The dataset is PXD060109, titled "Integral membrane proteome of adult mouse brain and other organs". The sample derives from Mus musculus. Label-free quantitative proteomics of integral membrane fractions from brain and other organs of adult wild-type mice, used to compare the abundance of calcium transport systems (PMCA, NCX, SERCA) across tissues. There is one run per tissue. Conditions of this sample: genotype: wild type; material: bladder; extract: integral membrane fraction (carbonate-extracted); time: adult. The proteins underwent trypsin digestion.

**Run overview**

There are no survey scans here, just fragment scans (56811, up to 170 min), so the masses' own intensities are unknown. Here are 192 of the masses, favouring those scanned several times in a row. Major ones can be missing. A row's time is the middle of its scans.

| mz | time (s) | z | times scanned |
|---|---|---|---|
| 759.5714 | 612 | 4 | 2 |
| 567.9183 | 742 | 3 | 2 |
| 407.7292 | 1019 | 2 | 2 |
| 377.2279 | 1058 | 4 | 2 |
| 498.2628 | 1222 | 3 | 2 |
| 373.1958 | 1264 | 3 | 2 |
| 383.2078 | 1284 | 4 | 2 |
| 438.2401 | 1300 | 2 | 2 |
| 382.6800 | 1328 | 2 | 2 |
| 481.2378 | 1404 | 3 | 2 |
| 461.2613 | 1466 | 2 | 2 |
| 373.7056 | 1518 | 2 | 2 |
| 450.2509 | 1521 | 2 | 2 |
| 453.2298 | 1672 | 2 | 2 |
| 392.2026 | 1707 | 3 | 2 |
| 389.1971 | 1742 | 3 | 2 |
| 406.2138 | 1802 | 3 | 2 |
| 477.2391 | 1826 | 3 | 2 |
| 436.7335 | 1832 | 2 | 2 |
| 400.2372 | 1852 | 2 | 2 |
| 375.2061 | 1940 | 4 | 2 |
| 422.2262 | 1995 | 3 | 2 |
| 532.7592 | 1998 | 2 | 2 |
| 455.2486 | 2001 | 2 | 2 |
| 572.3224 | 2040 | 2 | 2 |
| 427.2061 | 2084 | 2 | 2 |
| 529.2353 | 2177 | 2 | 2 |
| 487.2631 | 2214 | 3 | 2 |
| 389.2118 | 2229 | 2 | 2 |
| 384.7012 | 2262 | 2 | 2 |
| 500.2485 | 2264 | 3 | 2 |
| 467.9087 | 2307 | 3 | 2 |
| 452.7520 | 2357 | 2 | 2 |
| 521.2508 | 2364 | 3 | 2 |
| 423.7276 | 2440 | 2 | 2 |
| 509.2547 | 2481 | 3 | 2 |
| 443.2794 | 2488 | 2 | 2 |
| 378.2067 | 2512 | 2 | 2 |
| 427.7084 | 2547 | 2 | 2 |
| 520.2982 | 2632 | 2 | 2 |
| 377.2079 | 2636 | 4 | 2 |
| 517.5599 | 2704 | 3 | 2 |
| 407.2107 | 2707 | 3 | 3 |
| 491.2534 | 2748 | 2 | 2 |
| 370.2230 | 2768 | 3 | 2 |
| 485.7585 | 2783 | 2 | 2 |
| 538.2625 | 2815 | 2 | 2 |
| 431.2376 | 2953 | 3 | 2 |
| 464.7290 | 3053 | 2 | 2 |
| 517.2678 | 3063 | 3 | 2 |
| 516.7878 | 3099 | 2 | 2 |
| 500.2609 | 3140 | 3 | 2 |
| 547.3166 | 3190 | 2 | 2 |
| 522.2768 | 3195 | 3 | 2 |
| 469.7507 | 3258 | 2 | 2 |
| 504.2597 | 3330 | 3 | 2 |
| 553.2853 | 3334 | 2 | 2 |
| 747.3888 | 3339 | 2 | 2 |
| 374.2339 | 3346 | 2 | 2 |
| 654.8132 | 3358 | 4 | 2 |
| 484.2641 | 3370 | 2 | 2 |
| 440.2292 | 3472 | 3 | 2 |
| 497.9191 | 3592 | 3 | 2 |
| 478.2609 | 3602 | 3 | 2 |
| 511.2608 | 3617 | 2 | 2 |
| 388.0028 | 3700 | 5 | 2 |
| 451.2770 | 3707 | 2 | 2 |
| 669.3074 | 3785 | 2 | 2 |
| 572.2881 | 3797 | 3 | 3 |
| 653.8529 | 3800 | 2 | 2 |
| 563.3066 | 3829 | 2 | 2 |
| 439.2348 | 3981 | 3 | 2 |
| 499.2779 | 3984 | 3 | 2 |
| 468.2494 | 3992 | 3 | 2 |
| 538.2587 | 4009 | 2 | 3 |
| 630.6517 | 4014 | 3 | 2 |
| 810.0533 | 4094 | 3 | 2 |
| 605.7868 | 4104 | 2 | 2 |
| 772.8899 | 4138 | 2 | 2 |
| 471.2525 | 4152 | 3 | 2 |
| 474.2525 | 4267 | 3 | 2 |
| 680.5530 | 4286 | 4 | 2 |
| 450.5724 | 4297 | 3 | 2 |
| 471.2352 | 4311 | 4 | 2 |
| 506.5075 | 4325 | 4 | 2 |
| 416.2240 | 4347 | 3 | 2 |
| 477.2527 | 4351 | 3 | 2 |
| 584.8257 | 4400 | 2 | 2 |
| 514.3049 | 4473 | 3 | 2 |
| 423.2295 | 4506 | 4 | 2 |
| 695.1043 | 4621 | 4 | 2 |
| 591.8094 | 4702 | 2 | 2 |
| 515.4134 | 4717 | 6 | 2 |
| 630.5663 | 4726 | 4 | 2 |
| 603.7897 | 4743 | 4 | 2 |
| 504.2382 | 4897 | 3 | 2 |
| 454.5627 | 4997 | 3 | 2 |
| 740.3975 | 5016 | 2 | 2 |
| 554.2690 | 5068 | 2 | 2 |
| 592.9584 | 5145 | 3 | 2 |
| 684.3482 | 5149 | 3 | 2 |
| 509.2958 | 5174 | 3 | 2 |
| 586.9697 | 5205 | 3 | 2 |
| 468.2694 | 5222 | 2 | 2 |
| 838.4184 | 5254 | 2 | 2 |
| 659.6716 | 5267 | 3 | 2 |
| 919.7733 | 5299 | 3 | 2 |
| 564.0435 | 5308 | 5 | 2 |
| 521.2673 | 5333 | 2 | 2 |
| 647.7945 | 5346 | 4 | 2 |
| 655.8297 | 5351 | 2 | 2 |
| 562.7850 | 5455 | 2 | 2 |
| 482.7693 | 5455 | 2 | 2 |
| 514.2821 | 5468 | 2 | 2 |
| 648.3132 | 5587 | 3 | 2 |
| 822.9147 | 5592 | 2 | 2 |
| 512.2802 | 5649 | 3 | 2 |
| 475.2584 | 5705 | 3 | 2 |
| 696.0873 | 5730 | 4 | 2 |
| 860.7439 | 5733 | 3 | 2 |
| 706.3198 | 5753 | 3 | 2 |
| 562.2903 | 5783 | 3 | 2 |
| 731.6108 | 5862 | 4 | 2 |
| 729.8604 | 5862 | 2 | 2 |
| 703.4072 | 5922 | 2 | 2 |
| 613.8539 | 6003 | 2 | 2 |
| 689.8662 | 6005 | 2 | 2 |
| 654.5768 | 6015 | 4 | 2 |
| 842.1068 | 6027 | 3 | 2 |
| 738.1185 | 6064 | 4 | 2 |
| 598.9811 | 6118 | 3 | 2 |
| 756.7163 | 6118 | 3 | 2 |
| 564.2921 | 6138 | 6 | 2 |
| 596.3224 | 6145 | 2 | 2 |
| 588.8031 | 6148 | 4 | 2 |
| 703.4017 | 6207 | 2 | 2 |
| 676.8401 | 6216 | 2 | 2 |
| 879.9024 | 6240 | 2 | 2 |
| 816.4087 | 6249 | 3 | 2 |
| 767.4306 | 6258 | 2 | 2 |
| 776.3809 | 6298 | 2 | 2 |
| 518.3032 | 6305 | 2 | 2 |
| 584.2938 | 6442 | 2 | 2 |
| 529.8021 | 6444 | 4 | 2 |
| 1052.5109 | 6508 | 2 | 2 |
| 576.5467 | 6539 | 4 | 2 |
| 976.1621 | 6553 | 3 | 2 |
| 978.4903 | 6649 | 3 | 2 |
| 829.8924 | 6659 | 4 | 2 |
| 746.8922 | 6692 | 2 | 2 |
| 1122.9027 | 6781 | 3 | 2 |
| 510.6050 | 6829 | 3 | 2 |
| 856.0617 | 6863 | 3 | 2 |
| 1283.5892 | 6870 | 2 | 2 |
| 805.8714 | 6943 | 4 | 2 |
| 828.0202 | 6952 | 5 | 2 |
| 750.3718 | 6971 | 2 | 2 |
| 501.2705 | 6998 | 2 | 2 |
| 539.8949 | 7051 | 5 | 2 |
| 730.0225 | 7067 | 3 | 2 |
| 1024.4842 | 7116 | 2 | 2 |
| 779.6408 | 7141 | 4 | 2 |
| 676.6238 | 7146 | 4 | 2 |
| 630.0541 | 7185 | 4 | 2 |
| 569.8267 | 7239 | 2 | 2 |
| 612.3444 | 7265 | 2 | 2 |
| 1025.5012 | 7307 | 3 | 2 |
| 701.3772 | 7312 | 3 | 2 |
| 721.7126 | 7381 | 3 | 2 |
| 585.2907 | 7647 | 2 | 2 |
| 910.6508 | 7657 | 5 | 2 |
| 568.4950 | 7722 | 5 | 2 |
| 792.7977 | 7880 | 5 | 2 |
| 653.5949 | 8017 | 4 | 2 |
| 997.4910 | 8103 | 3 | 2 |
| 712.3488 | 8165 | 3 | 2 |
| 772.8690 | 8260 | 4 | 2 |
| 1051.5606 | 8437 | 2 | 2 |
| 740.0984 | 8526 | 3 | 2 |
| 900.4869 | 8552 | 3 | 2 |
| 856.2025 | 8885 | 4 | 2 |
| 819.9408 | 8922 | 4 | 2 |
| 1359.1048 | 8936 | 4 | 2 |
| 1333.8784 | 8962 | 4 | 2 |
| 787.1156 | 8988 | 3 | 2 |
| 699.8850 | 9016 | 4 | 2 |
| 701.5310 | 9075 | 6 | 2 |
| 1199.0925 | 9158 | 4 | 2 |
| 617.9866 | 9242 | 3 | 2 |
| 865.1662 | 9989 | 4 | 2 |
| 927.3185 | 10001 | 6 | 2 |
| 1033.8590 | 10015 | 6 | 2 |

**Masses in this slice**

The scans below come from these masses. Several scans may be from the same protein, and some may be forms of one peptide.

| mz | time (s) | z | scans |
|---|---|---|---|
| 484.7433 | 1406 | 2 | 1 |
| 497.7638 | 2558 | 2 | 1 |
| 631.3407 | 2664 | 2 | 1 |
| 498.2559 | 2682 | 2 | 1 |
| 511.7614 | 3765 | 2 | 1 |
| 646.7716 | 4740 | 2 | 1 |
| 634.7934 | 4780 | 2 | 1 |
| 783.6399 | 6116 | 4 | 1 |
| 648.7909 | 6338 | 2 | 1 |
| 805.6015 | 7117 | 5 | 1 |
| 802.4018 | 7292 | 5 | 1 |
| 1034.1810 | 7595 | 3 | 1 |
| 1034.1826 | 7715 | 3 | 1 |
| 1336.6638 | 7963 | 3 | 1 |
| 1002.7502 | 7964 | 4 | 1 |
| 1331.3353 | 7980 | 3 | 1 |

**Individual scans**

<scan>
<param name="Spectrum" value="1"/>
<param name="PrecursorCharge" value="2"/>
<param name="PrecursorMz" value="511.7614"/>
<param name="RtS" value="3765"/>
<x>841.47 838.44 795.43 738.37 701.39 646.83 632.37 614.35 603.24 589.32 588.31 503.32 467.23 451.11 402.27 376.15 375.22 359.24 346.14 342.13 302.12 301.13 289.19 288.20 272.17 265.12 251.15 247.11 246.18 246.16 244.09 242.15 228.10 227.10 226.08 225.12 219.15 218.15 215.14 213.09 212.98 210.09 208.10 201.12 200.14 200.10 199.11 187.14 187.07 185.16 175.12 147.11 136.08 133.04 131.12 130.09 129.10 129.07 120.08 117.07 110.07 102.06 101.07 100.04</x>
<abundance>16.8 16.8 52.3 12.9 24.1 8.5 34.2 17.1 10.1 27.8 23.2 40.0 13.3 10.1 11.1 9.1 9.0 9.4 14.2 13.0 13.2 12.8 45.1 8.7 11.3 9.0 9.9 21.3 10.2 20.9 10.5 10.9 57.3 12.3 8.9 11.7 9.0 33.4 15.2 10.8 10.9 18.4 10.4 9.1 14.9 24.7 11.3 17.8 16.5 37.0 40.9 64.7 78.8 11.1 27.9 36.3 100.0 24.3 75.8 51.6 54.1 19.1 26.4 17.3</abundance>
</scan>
First choice: (+27.99)-AQYETIAAK
ID confidence: 0.90
Alternatives: none in contention
Assigned peaks:
mz,ion
147.11,y1
218.15,y2
289.19,y3
402.27,y4
503.32,y5
632.37,y6
795.43,y7
100.04,b1
228.10,b2
129.10,y1-H2O
130.09,y1-NH3
200.14,y2-H2O
201.12,y2-NH3
614.35,y6-H2O
210.09,b2-H2O
603.24,b5-H2O
200.10,a2
101.07,imm Q
102.06,imm E
136.08,imm Y

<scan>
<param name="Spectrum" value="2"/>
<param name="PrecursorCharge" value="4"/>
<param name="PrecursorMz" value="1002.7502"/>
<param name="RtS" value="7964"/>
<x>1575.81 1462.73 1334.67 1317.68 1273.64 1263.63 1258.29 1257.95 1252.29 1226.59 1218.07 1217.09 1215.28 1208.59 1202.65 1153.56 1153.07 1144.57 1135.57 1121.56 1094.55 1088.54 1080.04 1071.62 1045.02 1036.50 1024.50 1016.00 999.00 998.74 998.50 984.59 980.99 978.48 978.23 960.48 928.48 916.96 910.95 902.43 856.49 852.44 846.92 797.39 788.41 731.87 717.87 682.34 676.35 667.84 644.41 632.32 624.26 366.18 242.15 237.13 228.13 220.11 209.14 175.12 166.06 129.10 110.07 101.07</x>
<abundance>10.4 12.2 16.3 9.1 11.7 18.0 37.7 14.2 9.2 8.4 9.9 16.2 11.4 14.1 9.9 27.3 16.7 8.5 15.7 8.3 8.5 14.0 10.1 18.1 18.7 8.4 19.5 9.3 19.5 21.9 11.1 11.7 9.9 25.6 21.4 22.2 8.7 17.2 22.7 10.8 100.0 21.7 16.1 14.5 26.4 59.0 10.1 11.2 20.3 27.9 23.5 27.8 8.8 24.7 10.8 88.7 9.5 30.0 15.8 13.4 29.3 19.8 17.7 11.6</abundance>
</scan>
First choice: VHEEEIRELQAQLQEQQVQVEM(+15.99)DMSKPDLTAALR
ID confidence: 0.98
Alternatives: none in contention
Assigned peaks:
mz,ion
175.12,y1
644.41,y6
856.49,y8
984.59,y9
1071.62,y10
1202.65,y11
1317.68,y12
797.39,y14^2+
846.92,y15^2+
910.95,y16^2+
960.48,y17^2+
1024.50,y18^2+
1088.54,y19^2+
1153.07,y20^2+
1217.09,y21^2+
1273.64,y22^2+
1257.95,y32^3+
237.13,b2
366.18,b3
624.26,b5
1135.57,b9
1263.63,b10
632.32,b10^2+
1334.67,b11
667.84,b11^2+
1462.73,b12
731.87,b12^2+
1575.81,b13
788.41,b13^2+
852.44,b14^2+
916.96,b15^2+
980.99,b16^2+
1045.02,b17^2+
1094.55,b18^2+
902.43,y16-NH3^2+
928.48,y17-CH4SO^2+
1016.00,y18-NH3^2+
1080.04,y19-NH3^2+
1208.59,y21-NH3^2+
1036.50,b17-NH3^2+
209.14,a2
998.50,precursor-NH3^4+
228.13,internal QV
242.15,internal LQ
101.07,imm Q
110.07,imm H
998.74,precursor-NH3^4+ M+1
999.00,precursor-NH3^4+ M+2
1258.29,y32^3+ M+1

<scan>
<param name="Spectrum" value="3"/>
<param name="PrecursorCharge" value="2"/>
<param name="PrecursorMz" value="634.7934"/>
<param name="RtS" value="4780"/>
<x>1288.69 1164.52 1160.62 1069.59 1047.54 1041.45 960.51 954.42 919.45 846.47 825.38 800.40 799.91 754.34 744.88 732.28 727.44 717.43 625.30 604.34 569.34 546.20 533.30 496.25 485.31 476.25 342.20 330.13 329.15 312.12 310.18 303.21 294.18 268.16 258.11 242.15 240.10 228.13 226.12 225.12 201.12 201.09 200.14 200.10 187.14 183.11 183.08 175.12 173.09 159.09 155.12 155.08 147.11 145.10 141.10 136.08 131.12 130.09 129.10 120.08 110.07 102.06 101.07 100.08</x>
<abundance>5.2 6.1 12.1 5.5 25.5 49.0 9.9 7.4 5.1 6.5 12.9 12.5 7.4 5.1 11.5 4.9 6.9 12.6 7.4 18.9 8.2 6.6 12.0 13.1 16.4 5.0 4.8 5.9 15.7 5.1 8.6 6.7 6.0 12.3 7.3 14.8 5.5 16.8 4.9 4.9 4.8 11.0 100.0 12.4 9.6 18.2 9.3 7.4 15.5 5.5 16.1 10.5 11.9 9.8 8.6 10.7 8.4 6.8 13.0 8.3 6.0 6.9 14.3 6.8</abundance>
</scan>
First choice: NISEAEEWYK
ID confidence: 0.99
Alternatives: none in contention
Assigned peaks:
mz,ion
147.11,y1
310.18,y2
496.25,y3
625.30,y4
754.34,y5
825.38,y6
954.42,y7
1041.45,y8
228.13,b2
129.10,y1-H2O
130.09,y1-NH3
200.14,a2
102.06,imm E
136.08,imm Y
159.09,imm W

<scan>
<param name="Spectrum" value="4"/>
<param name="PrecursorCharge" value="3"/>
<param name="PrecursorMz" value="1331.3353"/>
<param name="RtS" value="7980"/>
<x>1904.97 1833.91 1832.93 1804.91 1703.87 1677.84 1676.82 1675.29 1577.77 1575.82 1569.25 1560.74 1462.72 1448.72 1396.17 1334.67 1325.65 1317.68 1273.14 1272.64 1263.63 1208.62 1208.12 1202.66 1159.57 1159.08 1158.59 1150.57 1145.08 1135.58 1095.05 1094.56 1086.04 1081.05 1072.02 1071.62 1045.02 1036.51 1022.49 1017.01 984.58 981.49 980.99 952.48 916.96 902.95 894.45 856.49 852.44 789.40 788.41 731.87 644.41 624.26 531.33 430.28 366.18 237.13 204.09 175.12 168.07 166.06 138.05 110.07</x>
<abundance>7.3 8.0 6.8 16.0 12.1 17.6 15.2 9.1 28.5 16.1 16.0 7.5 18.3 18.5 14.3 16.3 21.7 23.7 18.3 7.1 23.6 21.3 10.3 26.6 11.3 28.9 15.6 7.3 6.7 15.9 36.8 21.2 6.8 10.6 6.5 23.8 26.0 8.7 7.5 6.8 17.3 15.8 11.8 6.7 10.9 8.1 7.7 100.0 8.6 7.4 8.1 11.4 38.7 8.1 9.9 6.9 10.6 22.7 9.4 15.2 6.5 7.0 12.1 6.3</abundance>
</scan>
Compared with scan 2, the neutral mass is about 15.99 Da lighter. The peaks in common include scan 2's b18^2+, y1, y6, y8, y9, y10, y11 and y12. Shifted by that mass, divided by the ion's charge: that scan's y14^2+ to 789.40, y16^2+ to 902.95, y17^2+ to 952.48, y20^2+ to 1145.08.
First choice: VHEEEIRELQAQLQEQQVQVEMDMSKPDLTAALR
ID confidence: 0.99
Alternatives: none in contention
Assigned peaks:
mz,ion
175.12,y1
430.28,y4
531.33,y5
644.41,y6
856.49,y8
984.58,y9
1071.62,y10
1202.66,y11
1317.68,y12
1448.72,y13
1577.77,y14
789.40,y14^2+
1676.82,y15
1804.91,y16
902.95,y16^2+
952.48,y17^2+
1145.08,y20^2+
237.13,b2
366.18,b3
624.26,b5
1022.49,b8
1135.58,b9
1263.63,b10
1334.67,b11
1462.72,b12
731.87,b12^2+
1575.82,b13
788.41,b13^2+
1703.87,b14
852.44,b14^2+
1832.93,b15
916.96,b15^2+
980.99,b16^2+
1045.02,b17^2+
1094.56,b18^2+
1158.59,b19^2+
1208.12,b20^2+
1272.64,b21^2+
1560.74,y14-NH3
894.45,y16-NH3^2+
1072.02,y19-NH3^2+
1036.51,b17-NH3^2+
1086.04,b18-NH3^2+
1325.65,precursor-NH3^3+
110.07,imm H
981.49,b16^2+ M+1
1095.05,b18^2+ M+1
1208.62,b20^2+ M+1
1273.14,b21^2+ M+1

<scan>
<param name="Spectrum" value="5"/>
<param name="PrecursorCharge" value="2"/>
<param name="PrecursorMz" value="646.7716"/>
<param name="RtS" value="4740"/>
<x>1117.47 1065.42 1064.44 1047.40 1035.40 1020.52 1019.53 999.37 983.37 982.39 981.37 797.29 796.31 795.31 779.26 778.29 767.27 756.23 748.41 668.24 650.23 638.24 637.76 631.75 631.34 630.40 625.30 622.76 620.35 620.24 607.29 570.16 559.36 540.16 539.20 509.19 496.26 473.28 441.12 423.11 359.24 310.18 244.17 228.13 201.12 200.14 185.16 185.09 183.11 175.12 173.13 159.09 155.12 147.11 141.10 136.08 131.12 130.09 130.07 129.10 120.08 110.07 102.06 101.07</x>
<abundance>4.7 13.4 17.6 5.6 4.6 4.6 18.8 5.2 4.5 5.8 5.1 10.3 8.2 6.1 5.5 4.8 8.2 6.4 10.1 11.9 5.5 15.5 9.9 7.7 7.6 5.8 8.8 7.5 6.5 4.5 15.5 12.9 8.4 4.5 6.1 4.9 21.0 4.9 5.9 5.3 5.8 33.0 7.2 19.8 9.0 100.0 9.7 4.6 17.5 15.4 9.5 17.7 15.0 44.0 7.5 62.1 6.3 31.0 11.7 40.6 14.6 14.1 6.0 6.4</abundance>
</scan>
Relative to scan 3, the neutral mass is about 23.96 Da heavier. The peaks in common include that scan's b2, y1, y2, y3 and y4. Moved by the same mass: scan 3's y8 to 1065.42.
First choice: NISEAEEWYK, carrying an aluminium ion in place of three protons (+23.958 Da) at an undetermined site
ID confidence: 0.90
Alternatives: none in contention
Assigned peaks:
mz,ion
147.11,y1
310.18,y2
496.26,y3
625.30,y4
1065.42,y8
228.13,b2
539.20,b5
668.24,b6
797.29,b7
983.37,b8
129.10,y1-H2O
130.09,y1-NH3
607.29,y4-H2O
1047.40,y8-H2O
650.23,b6-H2O
200.14,a2
637.76,precursor-H2O^2+
173.13,internal IS-CO
183.11,internal IS-H2O
201.12,internal IS
441.12,internal SE(+23.96)AE
102.06,imm E
136.08,imm Y
159.09,imm W

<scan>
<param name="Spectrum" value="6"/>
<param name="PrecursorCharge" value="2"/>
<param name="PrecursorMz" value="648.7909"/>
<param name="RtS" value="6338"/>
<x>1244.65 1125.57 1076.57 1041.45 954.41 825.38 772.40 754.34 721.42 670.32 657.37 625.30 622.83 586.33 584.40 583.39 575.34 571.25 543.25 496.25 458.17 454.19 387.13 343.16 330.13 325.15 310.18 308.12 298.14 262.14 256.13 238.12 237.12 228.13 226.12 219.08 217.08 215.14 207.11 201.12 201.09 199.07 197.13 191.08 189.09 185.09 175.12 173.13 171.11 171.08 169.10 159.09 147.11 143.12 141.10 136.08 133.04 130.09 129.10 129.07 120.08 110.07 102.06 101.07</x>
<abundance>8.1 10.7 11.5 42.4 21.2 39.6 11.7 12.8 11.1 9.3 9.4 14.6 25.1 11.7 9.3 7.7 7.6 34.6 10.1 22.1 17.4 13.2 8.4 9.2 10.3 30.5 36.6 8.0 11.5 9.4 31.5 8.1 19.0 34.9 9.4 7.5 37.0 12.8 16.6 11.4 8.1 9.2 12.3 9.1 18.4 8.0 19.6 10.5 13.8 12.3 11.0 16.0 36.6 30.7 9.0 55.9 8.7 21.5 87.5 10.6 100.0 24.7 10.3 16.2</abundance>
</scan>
Compared with scan 3, the neutral mass is about 27.99 Da heavier. Recurring here: scan 3's y1, y2, y3, y4, y5, y6 and y8. Shifted by that mass: that scan's b2 to 256.13.
First choice: (+27.99)-NISEAEEWYK
ID confidence: 0.90
Alternatives: none in contention
Assigned peaks:
mz,ion
147.11,y1
310.18,y2
496.25,y3
625.30,y4
754.34,y5
825.38,y6
1041.45,y8
256.13,b2
343.16,b3
129.10,y1-H2O
130.09,y1-NH3
238.12,b2-H2O
325.15,b3-H2O
454.19,b4-H2O
228.13,a2
330.13,internal EAE
102.06,imm E
136.08,imm Y
159.09,imm W

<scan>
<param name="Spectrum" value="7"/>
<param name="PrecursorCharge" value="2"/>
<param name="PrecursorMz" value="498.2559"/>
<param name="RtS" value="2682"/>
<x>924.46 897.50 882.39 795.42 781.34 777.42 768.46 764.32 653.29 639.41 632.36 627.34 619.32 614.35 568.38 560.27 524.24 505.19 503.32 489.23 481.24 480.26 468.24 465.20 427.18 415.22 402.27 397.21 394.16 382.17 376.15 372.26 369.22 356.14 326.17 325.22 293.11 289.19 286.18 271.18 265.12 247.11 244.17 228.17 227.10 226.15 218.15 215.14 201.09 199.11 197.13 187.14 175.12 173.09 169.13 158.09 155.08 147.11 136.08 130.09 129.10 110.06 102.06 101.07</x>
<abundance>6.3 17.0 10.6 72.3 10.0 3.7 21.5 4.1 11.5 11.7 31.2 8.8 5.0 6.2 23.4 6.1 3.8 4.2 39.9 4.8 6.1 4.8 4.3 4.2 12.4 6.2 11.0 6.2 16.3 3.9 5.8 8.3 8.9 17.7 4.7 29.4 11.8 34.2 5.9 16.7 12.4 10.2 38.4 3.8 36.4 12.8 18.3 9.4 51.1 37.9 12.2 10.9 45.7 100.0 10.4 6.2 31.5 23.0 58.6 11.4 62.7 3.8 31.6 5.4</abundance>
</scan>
Against scan 1, this peptide measures about 27.01 Da lighter. The peaks in common include scan 1's y1, y2, y3, y4, y5, y6 and y7. Shifted by that mass: scan 1's b2 to 201.09.
First choice: AQ(+0.98)YETIAAK
ID confidence: 0.99
Alternatives: none in contention
Assigned peaks:
mz,ion
147.11,y1
218.15,y2
289.19,y3
402.27,y4
503.32,y5
632.36,y6
795.42,y7
924.46,y8
201.09,b2
129.10,y1-H2O
130.09,y1-NH3
271.18,y3-H2O
614.35,y6-H2O
777.42,y7-H2O
173.09,a2
187.14,internal TI-CO
197.13,internal TI-H2O
215.14,internal TI
265.12,internal Q(+0.98)Y-CO
286.18,internal TIA
293.11,internal Q(+0.98)Y
376.15,internal YET-H2O
394.16,internal YET
415.22,internal ETIA
102.06,imm E
136.08,imm Y

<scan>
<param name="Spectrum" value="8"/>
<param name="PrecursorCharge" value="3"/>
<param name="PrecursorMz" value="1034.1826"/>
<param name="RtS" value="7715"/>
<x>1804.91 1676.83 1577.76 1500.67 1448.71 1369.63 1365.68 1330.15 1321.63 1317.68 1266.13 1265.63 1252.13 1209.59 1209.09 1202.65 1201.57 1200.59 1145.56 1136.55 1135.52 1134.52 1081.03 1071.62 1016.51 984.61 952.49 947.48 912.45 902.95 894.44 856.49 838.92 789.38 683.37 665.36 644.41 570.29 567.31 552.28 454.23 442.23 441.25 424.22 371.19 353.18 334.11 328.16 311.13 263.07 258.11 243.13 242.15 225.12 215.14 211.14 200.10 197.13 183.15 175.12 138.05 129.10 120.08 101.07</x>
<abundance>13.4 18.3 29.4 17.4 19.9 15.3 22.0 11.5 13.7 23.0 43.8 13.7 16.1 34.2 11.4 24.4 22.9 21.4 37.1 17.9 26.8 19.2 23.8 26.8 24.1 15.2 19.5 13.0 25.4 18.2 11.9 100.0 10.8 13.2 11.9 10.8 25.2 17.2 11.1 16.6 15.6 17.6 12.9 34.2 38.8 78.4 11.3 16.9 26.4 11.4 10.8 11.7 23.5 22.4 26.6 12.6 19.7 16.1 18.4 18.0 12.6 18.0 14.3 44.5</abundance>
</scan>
Against scan 4, this peptide measures about 891.46 Da lighter. Shared peaks include scan 4's y12, y13, y14, y14^2+, y15, y16, y16^2+ and y17^2+.
First choice: ELQAQLQEQ(+0.98)QVQVEMDMSKPDLTAALR
ID confidence: 0.85
Alternatives: ELQAQLQEQQ(+0.98)VQVEMDMSKPDLTAALR [0.15]
Too few site-determining ions to place the modification firmly.
Assigned peaks for the first candidate:
mz,ion
175.12,y1
644.41,y6
856.49,y8
1071.62,y10
1202.65,y11
1317.68,y12
1448.71,y13
1577.76,y14
789.38,y14^2+
1676.83,y15
838.92,y15^2+
1804.91,y16
902.95,y16^2+
952.49,y17^2+
1016.51,y18^2+
1081.03,y19^2+
1145.56,y20^2+
1209.59,y21^2+
1266.13,y22^2+
1330.15,y23^2+
1365.68,y24^2+
243.13,b2
371.19,b3
442.23,b4
570.29,b5
683.37,b6
894.44,y16-NH3^2+
1136.55,y20-H2O^2+
1200.59,y21-H2O^2+
1321.63,y23-NH3^2+
225.12,b2-H2O
353.18,b3-H2O
424.22,b4-H2O
552.28,b5-H2O
665.36,b6-H2O
215.14,a2
200.10,internal QA
242.15,internal LQ
258.11,internal QE
328.16,internal QAQ
334.11,internal DMS
441.25,internal LQAQ
101.07,imm Q

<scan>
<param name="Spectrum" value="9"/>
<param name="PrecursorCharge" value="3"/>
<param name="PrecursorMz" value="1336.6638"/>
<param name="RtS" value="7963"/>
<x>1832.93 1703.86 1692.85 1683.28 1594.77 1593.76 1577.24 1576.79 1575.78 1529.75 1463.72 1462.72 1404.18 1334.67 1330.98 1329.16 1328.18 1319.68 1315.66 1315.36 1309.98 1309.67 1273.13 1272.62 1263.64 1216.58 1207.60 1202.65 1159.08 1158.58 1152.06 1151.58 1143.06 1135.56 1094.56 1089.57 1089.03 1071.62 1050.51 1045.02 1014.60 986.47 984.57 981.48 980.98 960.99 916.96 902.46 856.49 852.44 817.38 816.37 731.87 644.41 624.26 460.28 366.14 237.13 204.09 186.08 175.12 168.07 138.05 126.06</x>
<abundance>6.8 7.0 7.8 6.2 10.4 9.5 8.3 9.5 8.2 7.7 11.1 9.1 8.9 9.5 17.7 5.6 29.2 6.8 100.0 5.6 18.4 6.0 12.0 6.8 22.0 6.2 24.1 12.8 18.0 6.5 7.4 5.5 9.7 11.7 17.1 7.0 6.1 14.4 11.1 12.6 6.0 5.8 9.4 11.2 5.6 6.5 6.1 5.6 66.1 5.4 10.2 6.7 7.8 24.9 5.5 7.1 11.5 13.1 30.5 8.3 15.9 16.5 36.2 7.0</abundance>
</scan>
The same neutral mass as scan 2, in a different charge state and at about the same time. Shared peaks include that scan's b17^2+, b18^2+, y1, y6, y8, y9, y10 and y11.
First choice: VHEEEIRELQAQLQEQQVQVEM(+15.99)DMSKPDLTAALR
ID confidence: 0.95
Alternatives: none in contention
Assigned peaks:
mz,ion
175.12,y1
644.41,y6
856.49,y8
984.57,y9
1071.62,y10
1202.65,y11
1593.76,y14
1692.85,y15
237.13,b2
624.26,b5
1135.56,b9
1263.64,b10
1334.67,b11
1462.72,b12
731.87,b12^2+
1575.78,b13
1703.86,b14
852.44,b14^2+
1832.93,b15
916.96,b15^2+
980.98,b16^2+
1045.02,b17^2+
1094.56,b18^2+
1158.58,b19^2+
1272.62,b21^2+
1529.75,y14-CH4SO
1329.16,y23-NH3^2+
1330.98,precursor-NH3^3+
981.48,b16^2+ M+1
1273.13,b21^2+ M+1
1463.72,b12 M+1
1576.79,b13 M+1
1594.77,y14 M+1

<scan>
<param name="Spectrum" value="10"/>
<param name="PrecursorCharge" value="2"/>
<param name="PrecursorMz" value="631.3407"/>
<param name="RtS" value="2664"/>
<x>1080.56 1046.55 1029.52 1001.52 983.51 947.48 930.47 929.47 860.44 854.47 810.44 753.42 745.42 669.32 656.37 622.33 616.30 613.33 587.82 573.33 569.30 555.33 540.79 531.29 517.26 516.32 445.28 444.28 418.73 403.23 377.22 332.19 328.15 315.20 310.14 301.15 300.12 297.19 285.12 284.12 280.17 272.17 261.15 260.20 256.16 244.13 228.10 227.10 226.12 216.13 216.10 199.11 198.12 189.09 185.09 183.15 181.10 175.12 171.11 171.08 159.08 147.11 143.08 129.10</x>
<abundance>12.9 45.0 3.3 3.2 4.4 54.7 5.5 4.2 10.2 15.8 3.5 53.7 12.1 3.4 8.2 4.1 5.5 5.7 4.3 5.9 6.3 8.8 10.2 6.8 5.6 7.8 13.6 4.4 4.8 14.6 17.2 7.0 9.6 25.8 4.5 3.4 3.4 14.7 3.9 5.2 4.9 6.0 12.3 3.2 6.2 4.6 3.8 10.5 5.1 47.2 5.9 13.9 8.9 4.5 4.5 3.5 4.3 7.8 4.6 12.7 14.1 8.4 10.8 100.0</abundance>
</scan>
First choice: SKVSDLTQAANK
ID confidence: 0.99
Alternatives: none in contention
Assigned peaks:
mz,ion
147.11,y1
261.15,y2
332.19,y3
403.23,y4
531.29,y5
745.42,y7
860.44,y8
947.48,y9
1046.55,y10
587.82,y11^2+
216.13,b2
315.20,b3
517.26,b5
1001.52,b10
129.10,y1-H2O
244.13,y2-NH3
929.47,y9-H2O
1029.52,y10-NH3
198.12,b2-H2O
199.11,b2-NH3
297.19,b3-H2O
983.51,b10-H2O
622.33,precursor-H2O^2+
143.08,internal AA
301.15,internal TQA

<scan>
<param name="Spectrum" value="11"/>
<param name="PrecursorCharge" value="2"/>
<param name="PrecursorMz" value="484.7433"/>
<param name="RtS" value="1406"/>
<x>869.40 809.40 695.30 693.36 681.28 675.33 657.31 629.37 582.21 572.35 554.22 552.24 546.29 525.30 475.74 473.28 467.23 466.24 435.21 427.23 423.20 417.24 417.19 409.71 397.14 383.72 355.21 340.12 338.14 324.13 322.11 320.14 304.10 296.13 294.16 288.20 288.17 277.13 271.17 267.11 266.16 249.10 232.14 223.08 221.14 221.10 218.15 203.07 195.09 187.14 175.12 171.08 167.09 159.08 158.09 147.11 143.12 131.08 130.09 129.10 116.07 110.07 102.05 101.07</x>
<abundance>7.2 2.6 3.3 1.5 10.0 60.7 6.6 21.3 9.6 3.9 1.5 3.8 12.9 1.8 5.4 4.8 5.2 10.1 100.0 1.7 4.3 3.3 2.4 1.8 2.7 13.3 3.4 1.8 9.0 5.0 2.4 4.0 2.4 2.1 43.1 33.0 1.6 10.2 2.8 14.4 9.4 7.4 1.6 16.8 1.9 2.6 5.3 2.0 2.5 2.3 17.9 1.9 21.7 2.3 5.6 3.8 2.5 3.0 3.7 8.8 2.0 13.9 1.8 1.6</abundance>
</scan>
First choice: VH(+57.02)EEEIR
ID confidence: 0.90
Alternatives: none in contention
Assigned peaks:
mz,ion
175.12,y1
288.20,y2
417.24,y3
546.29,y4
675.33,y5
869.40,y6
435.21,y6^2+
294.16,b2
423.20,b3
552.24,b4
681.28,b5
158.09,y1-NH3
271.17,y2-NH3
657.31,y5-H2O
266.16,a2
475.74,precursor-H2O^2+
296.13,internal H(+57.02)E-CO
324.13,internal H(+57.02)E
582.21,internal H(+57.02)EEE
102.05,imm E
110.07,imm H

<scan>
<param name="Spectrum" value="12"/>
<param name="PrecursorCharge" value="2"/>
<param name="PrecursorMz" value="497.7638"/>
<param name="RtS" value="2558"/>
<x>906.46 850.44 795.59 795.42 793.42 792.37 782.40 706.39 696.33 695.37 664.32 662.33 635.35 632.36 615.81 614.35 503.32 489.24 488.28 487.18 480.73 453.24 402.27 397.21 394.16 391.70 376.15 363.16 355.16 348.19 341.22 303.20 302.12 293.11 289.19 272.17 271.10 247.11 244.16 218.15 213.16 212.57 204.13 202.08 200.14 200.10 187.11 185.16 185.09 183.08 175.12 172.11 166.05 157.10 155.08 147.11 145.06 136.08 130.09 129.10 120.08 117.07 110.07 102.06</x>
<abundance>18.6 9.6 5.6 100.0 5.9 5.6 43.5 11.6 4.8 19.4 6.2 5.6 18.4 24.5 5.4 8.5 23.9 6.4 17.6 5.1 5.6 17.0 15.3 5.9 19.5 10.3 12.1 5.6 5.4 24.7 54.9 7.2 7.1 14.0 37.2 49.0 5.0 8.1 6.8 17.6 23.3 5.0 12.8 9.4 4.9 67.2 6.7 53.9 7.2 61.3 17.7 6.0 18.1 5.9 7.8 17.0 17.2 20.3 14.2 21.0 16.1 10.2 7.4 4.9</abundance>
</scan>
Compared with scan 7, the neutral mass is about 0.98 Da lighter. The peaks in common include scan 7's y1, y2, y3, y4, y5, y6 and y7. Moved by the same mass: that scan's b2 to 200.10.
First choice: AQYETIAAK
ID confidence: 0.99
Alternatives: none in contention
Assigned peaks:
mz,ion
147.11,y1
218.15,y2
289.19,y3
402.27,y4
503.32,y5
632.36,y6
795.42,y7
200.10,b2
363.16,b3
129.10,y1-H2O
130.09,y1-NH3
200.14,y2-H2O
614.35,y6-H2O
906.46,y8-NH3
453.24,y8-H2O^2+
183.08,b2-NH3
172.11,a2
293.11,internal YE
376.15,internal YET-H2O
394.16,internal YET
102.06,imm E
136.08,imm Y

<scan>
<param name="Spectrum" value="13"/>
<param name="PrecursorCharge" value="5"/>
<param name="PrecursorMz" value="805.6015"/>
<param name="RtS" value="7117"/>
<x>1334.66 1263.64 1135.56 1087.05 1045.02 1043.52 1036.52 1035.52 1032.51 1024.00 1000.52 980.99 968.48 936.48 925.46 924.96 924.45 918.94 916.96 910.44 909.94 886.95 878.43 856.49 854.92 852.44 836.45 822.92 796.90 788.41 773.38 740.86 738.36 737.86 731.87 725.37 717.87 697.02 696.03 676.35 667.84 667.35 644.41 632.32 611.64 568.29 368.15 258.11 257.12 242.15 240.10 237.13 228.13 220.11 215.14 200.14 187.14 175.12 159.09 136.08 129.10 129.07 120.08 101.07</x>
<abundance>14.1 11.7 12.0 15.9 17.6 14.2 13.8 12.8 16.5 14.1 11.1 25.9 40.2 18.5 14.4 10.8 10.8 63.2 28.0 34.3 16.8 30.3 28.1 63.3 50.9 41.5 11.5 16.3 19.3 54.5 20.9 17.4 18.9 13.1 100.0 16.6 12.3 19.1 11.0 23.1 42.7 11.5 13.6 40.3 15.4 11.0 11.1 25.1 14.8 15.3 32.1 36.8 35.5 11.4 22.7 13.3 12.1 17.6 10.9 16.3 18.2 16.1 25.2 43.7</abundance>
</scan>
Relative to scan 2, this peptide measures about 16.00 Da heavier. The peaks in common include scan 2's b13^2+, b14^2+, b15^2+, b16^2+, b17^2+, y1, y6 and y8. Moved by the same mass, divided by the ion's charge: that scan's y15^2+ to 854.92, y16^2+ to 918.94, y17^2+ to 968.48, y18^2+ to 1032.51.
First choice: VHEEEIRELQAQLQEQQVQVEM(+15.99)DM(+15.99)SKPDLTAALR
ID confidence: 0.99
Alternatives: none in contention
Assigned peaks:
mz,ion
175.12,y1
644.41,y6
856.49,y8
667.35,y12^2+
740.86,y13^2+
854.92,y15^2+
918.94,y16^2+
968.48,y17^2+
1032.51,y18^2+
237.13,b2
1135.56,b9
568.29,b9^2+
1263.64,b10
632.32,b10^2+
1334.66,b11
667.84,b11^2+
731.87,b12^2+
788.41,b13^2+
852.44,b14^2+
916.96,b15^2+
611.64,b15^3+
980.99,b16^2+
1045.02,b17^2+
697.02,b17^3+
822.92,y15-CH4SO^2+
886.95,y16-CH4SO^2+
909.94,y16-H2O^2+
910.44,y16-NH3^2+
936.48,y17-CH4SO^2+
1024.00,y18-NH3^2+
1036.52,b17-NH3^2+
187.14,internal LT-CO
200.14,internal QV-CO
215.14,internal LT
228.13,internal QV
240.10,internal QE-H2O
242.15,internal LQ
257.12,internal QQ
258.11,internal QE
101.07,imm Q

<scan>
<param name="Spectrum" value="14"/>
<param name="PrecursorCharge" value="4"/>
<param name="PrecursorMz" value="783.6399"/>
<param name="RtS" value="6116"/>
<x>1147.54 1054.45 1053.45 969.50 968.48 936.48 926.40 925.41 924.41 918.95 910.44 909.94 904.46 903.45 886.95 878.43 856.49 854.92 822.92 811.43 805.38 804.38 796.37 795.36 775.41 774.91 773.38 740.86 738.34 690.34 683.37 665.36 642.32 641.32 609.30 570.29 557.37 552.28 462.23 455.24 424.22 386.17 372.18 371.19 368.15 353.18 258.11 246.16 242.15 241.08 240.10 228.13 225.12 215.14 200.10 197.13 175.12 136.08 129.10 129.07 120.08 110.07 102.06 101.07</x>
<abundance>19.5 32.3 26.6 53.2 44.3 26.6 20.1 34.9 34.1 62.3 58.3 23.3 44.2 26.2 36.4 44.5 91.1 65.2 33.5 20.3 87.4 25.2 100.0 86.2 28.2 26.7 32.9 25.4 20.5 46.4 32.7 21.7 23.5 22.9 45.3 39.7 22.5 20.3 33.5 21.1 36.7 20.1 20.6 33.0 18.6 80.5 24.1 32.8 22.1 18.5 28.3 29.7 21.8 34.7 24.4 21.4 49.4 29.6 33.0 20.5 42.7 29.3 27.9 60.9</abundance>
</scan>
Relative to scan 13, this peptide measures about 892.44 Da lighter. Shared peaks include that scan's y1, y8, y13^2+, y15^2+, y16^2+ and y17^2+. Shifted by that mass: that scan's b10 to 371.19 (b3 here).
First choice: ELQAQLQEQQVQVEM(+15.99)DM(+15.99)SKPDLTAALR
ID confidence: 0.90
Alternatives: none in contention
Assigned peaks:
mz,ion
175.12,y1
856.49,y8
740.86,y13^2+
805.38,y14^2+
854.92,y15^2+
918.95,y16^2+
968.48,y17^2+
371.19,b3
570.29,b5
683.37,b6
811.43,b7
773.38,y14-CH4SO^2+
822.92,y15-CH4SO^2+
886.95,y16-CH4SO^2+
909.94,y16-H2O^2+
910.44,y16-NH3^2+
936.48,y17-CH4SO^2+
225.12,b2-H2O
353.18,b3-H2O
424.22,b4-H2O
552.28,b5-H2O
665.36,b6-H2O
102.06,a1
215.14,a2
200.10,internal QA
228.13,internal QV
240.10,internal QE-H2O
242.15,internal LQ
258.11,internal QE
368.15,internal QEQ-H2O
386.17,internal QEQ
101.07,imm Q
Likely co-fragmented peptide: AFVHWYVGEGM(+15.99)EEGEFSEAR (3+, m/z 782.68): y2 246.16, b4 455.24, y4 462.23, y5 609.30, b5 641.32, y6 738.34, y7 795.36, b6 804.38, b7 903.45, y8 924.41, y9 1053.45

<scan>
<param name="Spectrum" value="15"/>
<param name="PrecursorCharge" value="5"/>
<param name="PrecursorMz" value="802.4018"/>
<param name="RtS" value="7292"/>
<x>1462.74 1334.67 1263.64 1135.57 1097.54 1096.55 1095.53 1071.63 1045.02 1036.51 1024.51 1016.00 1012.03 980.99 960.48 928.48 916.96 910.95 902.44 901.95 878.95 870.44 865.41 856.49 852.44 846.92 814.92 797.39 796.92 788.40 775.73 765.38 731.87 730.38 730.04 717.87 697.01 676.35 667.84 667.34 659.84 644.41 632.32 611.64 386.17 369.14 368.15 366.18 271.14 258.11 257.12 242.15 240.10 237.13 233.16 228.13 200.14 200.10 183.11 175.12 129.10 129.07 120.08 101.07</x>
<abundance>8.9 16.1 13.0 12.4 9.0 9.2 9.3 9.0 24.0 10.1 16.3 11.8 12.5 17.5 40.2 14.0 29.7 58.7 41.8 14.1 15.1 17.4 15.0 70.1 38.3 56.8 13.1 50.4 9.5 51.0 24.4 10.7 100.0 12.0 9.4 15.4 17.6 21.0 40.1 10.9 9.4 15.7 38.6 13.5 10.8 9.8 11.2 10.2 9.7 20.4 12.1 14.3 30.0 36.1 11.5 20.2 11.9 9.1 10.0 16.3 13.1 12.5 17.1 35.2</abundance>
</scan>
The same neutral mass as scan 2, in a different charge state, but 11 min earlier. A modification may sit on another residue here, which would move the fragments between the two sites. The peaks in common include scan 2's y1, y6, y8, y14^2+, y15^2+, y16^2+, y17^2+ and y18^2+.
First choice: VHEEEIRELQAQLQEQQVQVEMDM(+15.99)SKPDLTAALR
ID confidence: 0.80
Alternatives: VHEEEIRELQAQLQEQQVQVEM(+15.99)DMSKPDLTAALR [0.20]
Too few site-determining ions to place the modification firmly.
Assigned peaks for the first candidate:
mz,ion
175.12,y1
644.41,y6
856.49,y8
667.34,y12^2+
797.39,y14^2+
846.92,y15^2+
910.95,y16^2+
960.48,y17^2+
1024.51,y18^2+
237.13,b2
366.18,b3
1135.57,b9
1263.64,b10
632.32,b10^2+
1334.67,b11
667.84,b11^2+
1462.74,b12
731.87,b12^2+
788.40,b13^2+
852.44,b14^2+
916.96,b15^2+
611.64,b15^3+
980.99,b16^2+
1045.02,b17^2+
697.01,b17^3+
730.04,b18^3+
765.38,y14-CH4SO^2+
814.92,y15-CH4SO^2+
878.95,y16-CH4SO^2+
901.95,y16-H2O^2+
902.44,y16-NH3^2+
928.48,y17-CH4SO^2+
1016.00,y18-NH3^2+
1036.51,b17-NH3^2+
200.10,internal QA
200.14,internal QV-CO
228.13,internal QV
240.10,internal QE-H2O
242.15,internal LQ
257.12,internal QQ
258.11,internal QE
368.15,internal QEQ-H2O
386.17,internal QEQ
101.07,imm Q

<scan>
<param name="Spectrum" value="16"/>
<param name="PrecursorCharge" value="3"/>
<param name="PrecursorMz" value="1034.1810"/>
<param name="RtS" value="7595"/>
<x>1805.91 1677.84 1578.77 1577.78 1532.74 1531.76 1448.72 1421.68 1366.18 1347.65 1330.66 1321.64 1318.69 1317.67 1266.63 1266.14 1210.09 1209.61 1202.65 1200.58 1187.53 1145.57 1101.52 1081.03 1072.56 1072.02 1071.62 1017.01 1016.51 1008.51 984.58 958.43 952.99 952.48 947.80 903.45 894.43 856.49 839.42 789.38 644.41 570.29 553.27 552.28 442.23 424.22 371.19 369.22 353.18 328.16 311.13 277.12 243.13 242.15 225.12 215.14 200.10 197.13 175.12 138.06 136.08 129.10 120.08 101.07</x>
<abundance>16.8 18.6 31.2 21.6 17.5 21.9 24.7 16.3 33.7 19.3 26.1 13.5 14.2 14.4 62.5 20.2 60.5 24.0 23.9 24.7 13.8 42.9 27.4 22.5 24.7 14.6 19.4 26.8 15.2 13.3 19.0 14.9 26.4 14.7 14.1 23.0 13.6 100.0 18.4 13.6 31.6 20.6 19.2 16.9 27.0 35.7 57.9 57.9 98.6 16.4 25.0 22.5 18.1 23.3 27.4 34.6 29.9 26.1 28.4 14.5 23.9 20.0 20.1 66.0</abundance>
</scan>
First choice: ELQAQLQEQ(+0.98)QVQVEMDMSKPDLTAALR
ID confidence: 0.45
Alternatives: ELQAQLQEQQ(+0.98)VQVEMDMSKPDLTAALR [0.25]; ELQAQLQEQQVQ(+0.98)VEMDMSKPDLTAALR [0.20]
Too few site-determining ions to place the modification firmly.
Assigned peaks for the first candidate:
mz,ion
175.12,y1
644.41,y6
856.49,y8
984.58,y9
1071.62,y10
1202.65,y11
1317.67,y12
1448.72,y13
1577.78,y14
789.38,y14^2+
952.48,y17^2+
1016.51,y18^2+
1081.03,y19^2+
1266.14,y22^2+
243.13,b2
371.19,b3
442.23,b4
570.29,b5
894.43,y16-NH3^2+
1072.02,y19-H2O^2+
1200.58,y21-H2O^2+
1321.64,y23-NH3^2+
225.12,b2-H2O
353.18,b3-H2O
424.22,b4-H2O
552.28,b5-H2O
553.27,b5-NH3
215.14,a2
200.10,internal QA
242.15,internal LQ
328.16,internal QAQ
101.07,imm Q
952.99,y17^2+ M+1
1017.01,y18^2+ M+1

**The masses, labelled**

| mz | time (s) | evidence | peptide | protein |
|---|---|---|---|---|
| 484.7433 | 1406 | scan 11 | VH(+57.02)EEEIR | Des |
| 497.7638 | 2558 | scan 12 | AQYETIAAK | Des |
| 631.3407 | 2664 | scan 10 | SKVSDLTQAANK | Des |
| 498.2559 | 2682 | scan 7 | AQ(+0.98)YETIAAK | Des |
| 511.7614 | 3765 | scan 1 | (+27.99)-AQYETIAAK | Des |
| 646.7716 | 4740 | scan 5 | NISEAEEWYK with an aluminium ion in place of three protons (+23.958 Da); the site is not settled | Des |
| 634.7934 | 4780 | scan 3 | NISEAEEWYK | Des |
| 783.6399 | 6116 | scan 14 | ELQAQLQEQQVQVEM(+15.99)DM(+15.99)SKPDLTAALR | Des |
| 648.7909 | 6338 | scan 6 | (+27.99)-NISEAEEWYK | Des |
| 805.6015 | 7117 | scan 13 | VHEEEIRELQAQLQEQQVQVEM(+15.99)DM(+15.99)SKPDLTAALR | Des |
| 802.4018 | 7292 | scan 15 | VHEEEIRELQAQLQEQQVQVEMDM(+15.99)SKPDLTAALR (site uncertain) | Des |
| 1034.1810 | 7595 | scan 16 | ELQAQLQEQ(+0.98)QVQVEMDMSKPDLTAALR (site uncertain) | Des |
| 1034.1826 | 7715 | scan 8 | ELQAQLQEQ(+0.98)QVQVEMDMSKPDLTAALR (site uncertain) | Des |
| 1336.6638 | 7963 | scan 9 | VHEEEIRELQAQLQEQQVQVEM(+15.99)DMSKPDLTAALR | Des |
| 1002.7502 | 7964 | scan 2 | VHEEEIRELQAQLQEQQVQVEM(+15.99)DMSKPDLTAALR | Des |
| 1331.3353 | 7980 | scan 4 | VHEEEIRELQAQLQEQQVQVEMDMSKPDLTAALR | Des |

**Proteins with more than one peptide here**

- Scans 1, 2, 3, 4, 5, 6, 7, 8, 9, 10, 11, 12, 13, 14, 15 and 16: 6 peptides of Desmin (Des, P31001). These scans cover residues 241-274 and 278-308 of its 469 residues.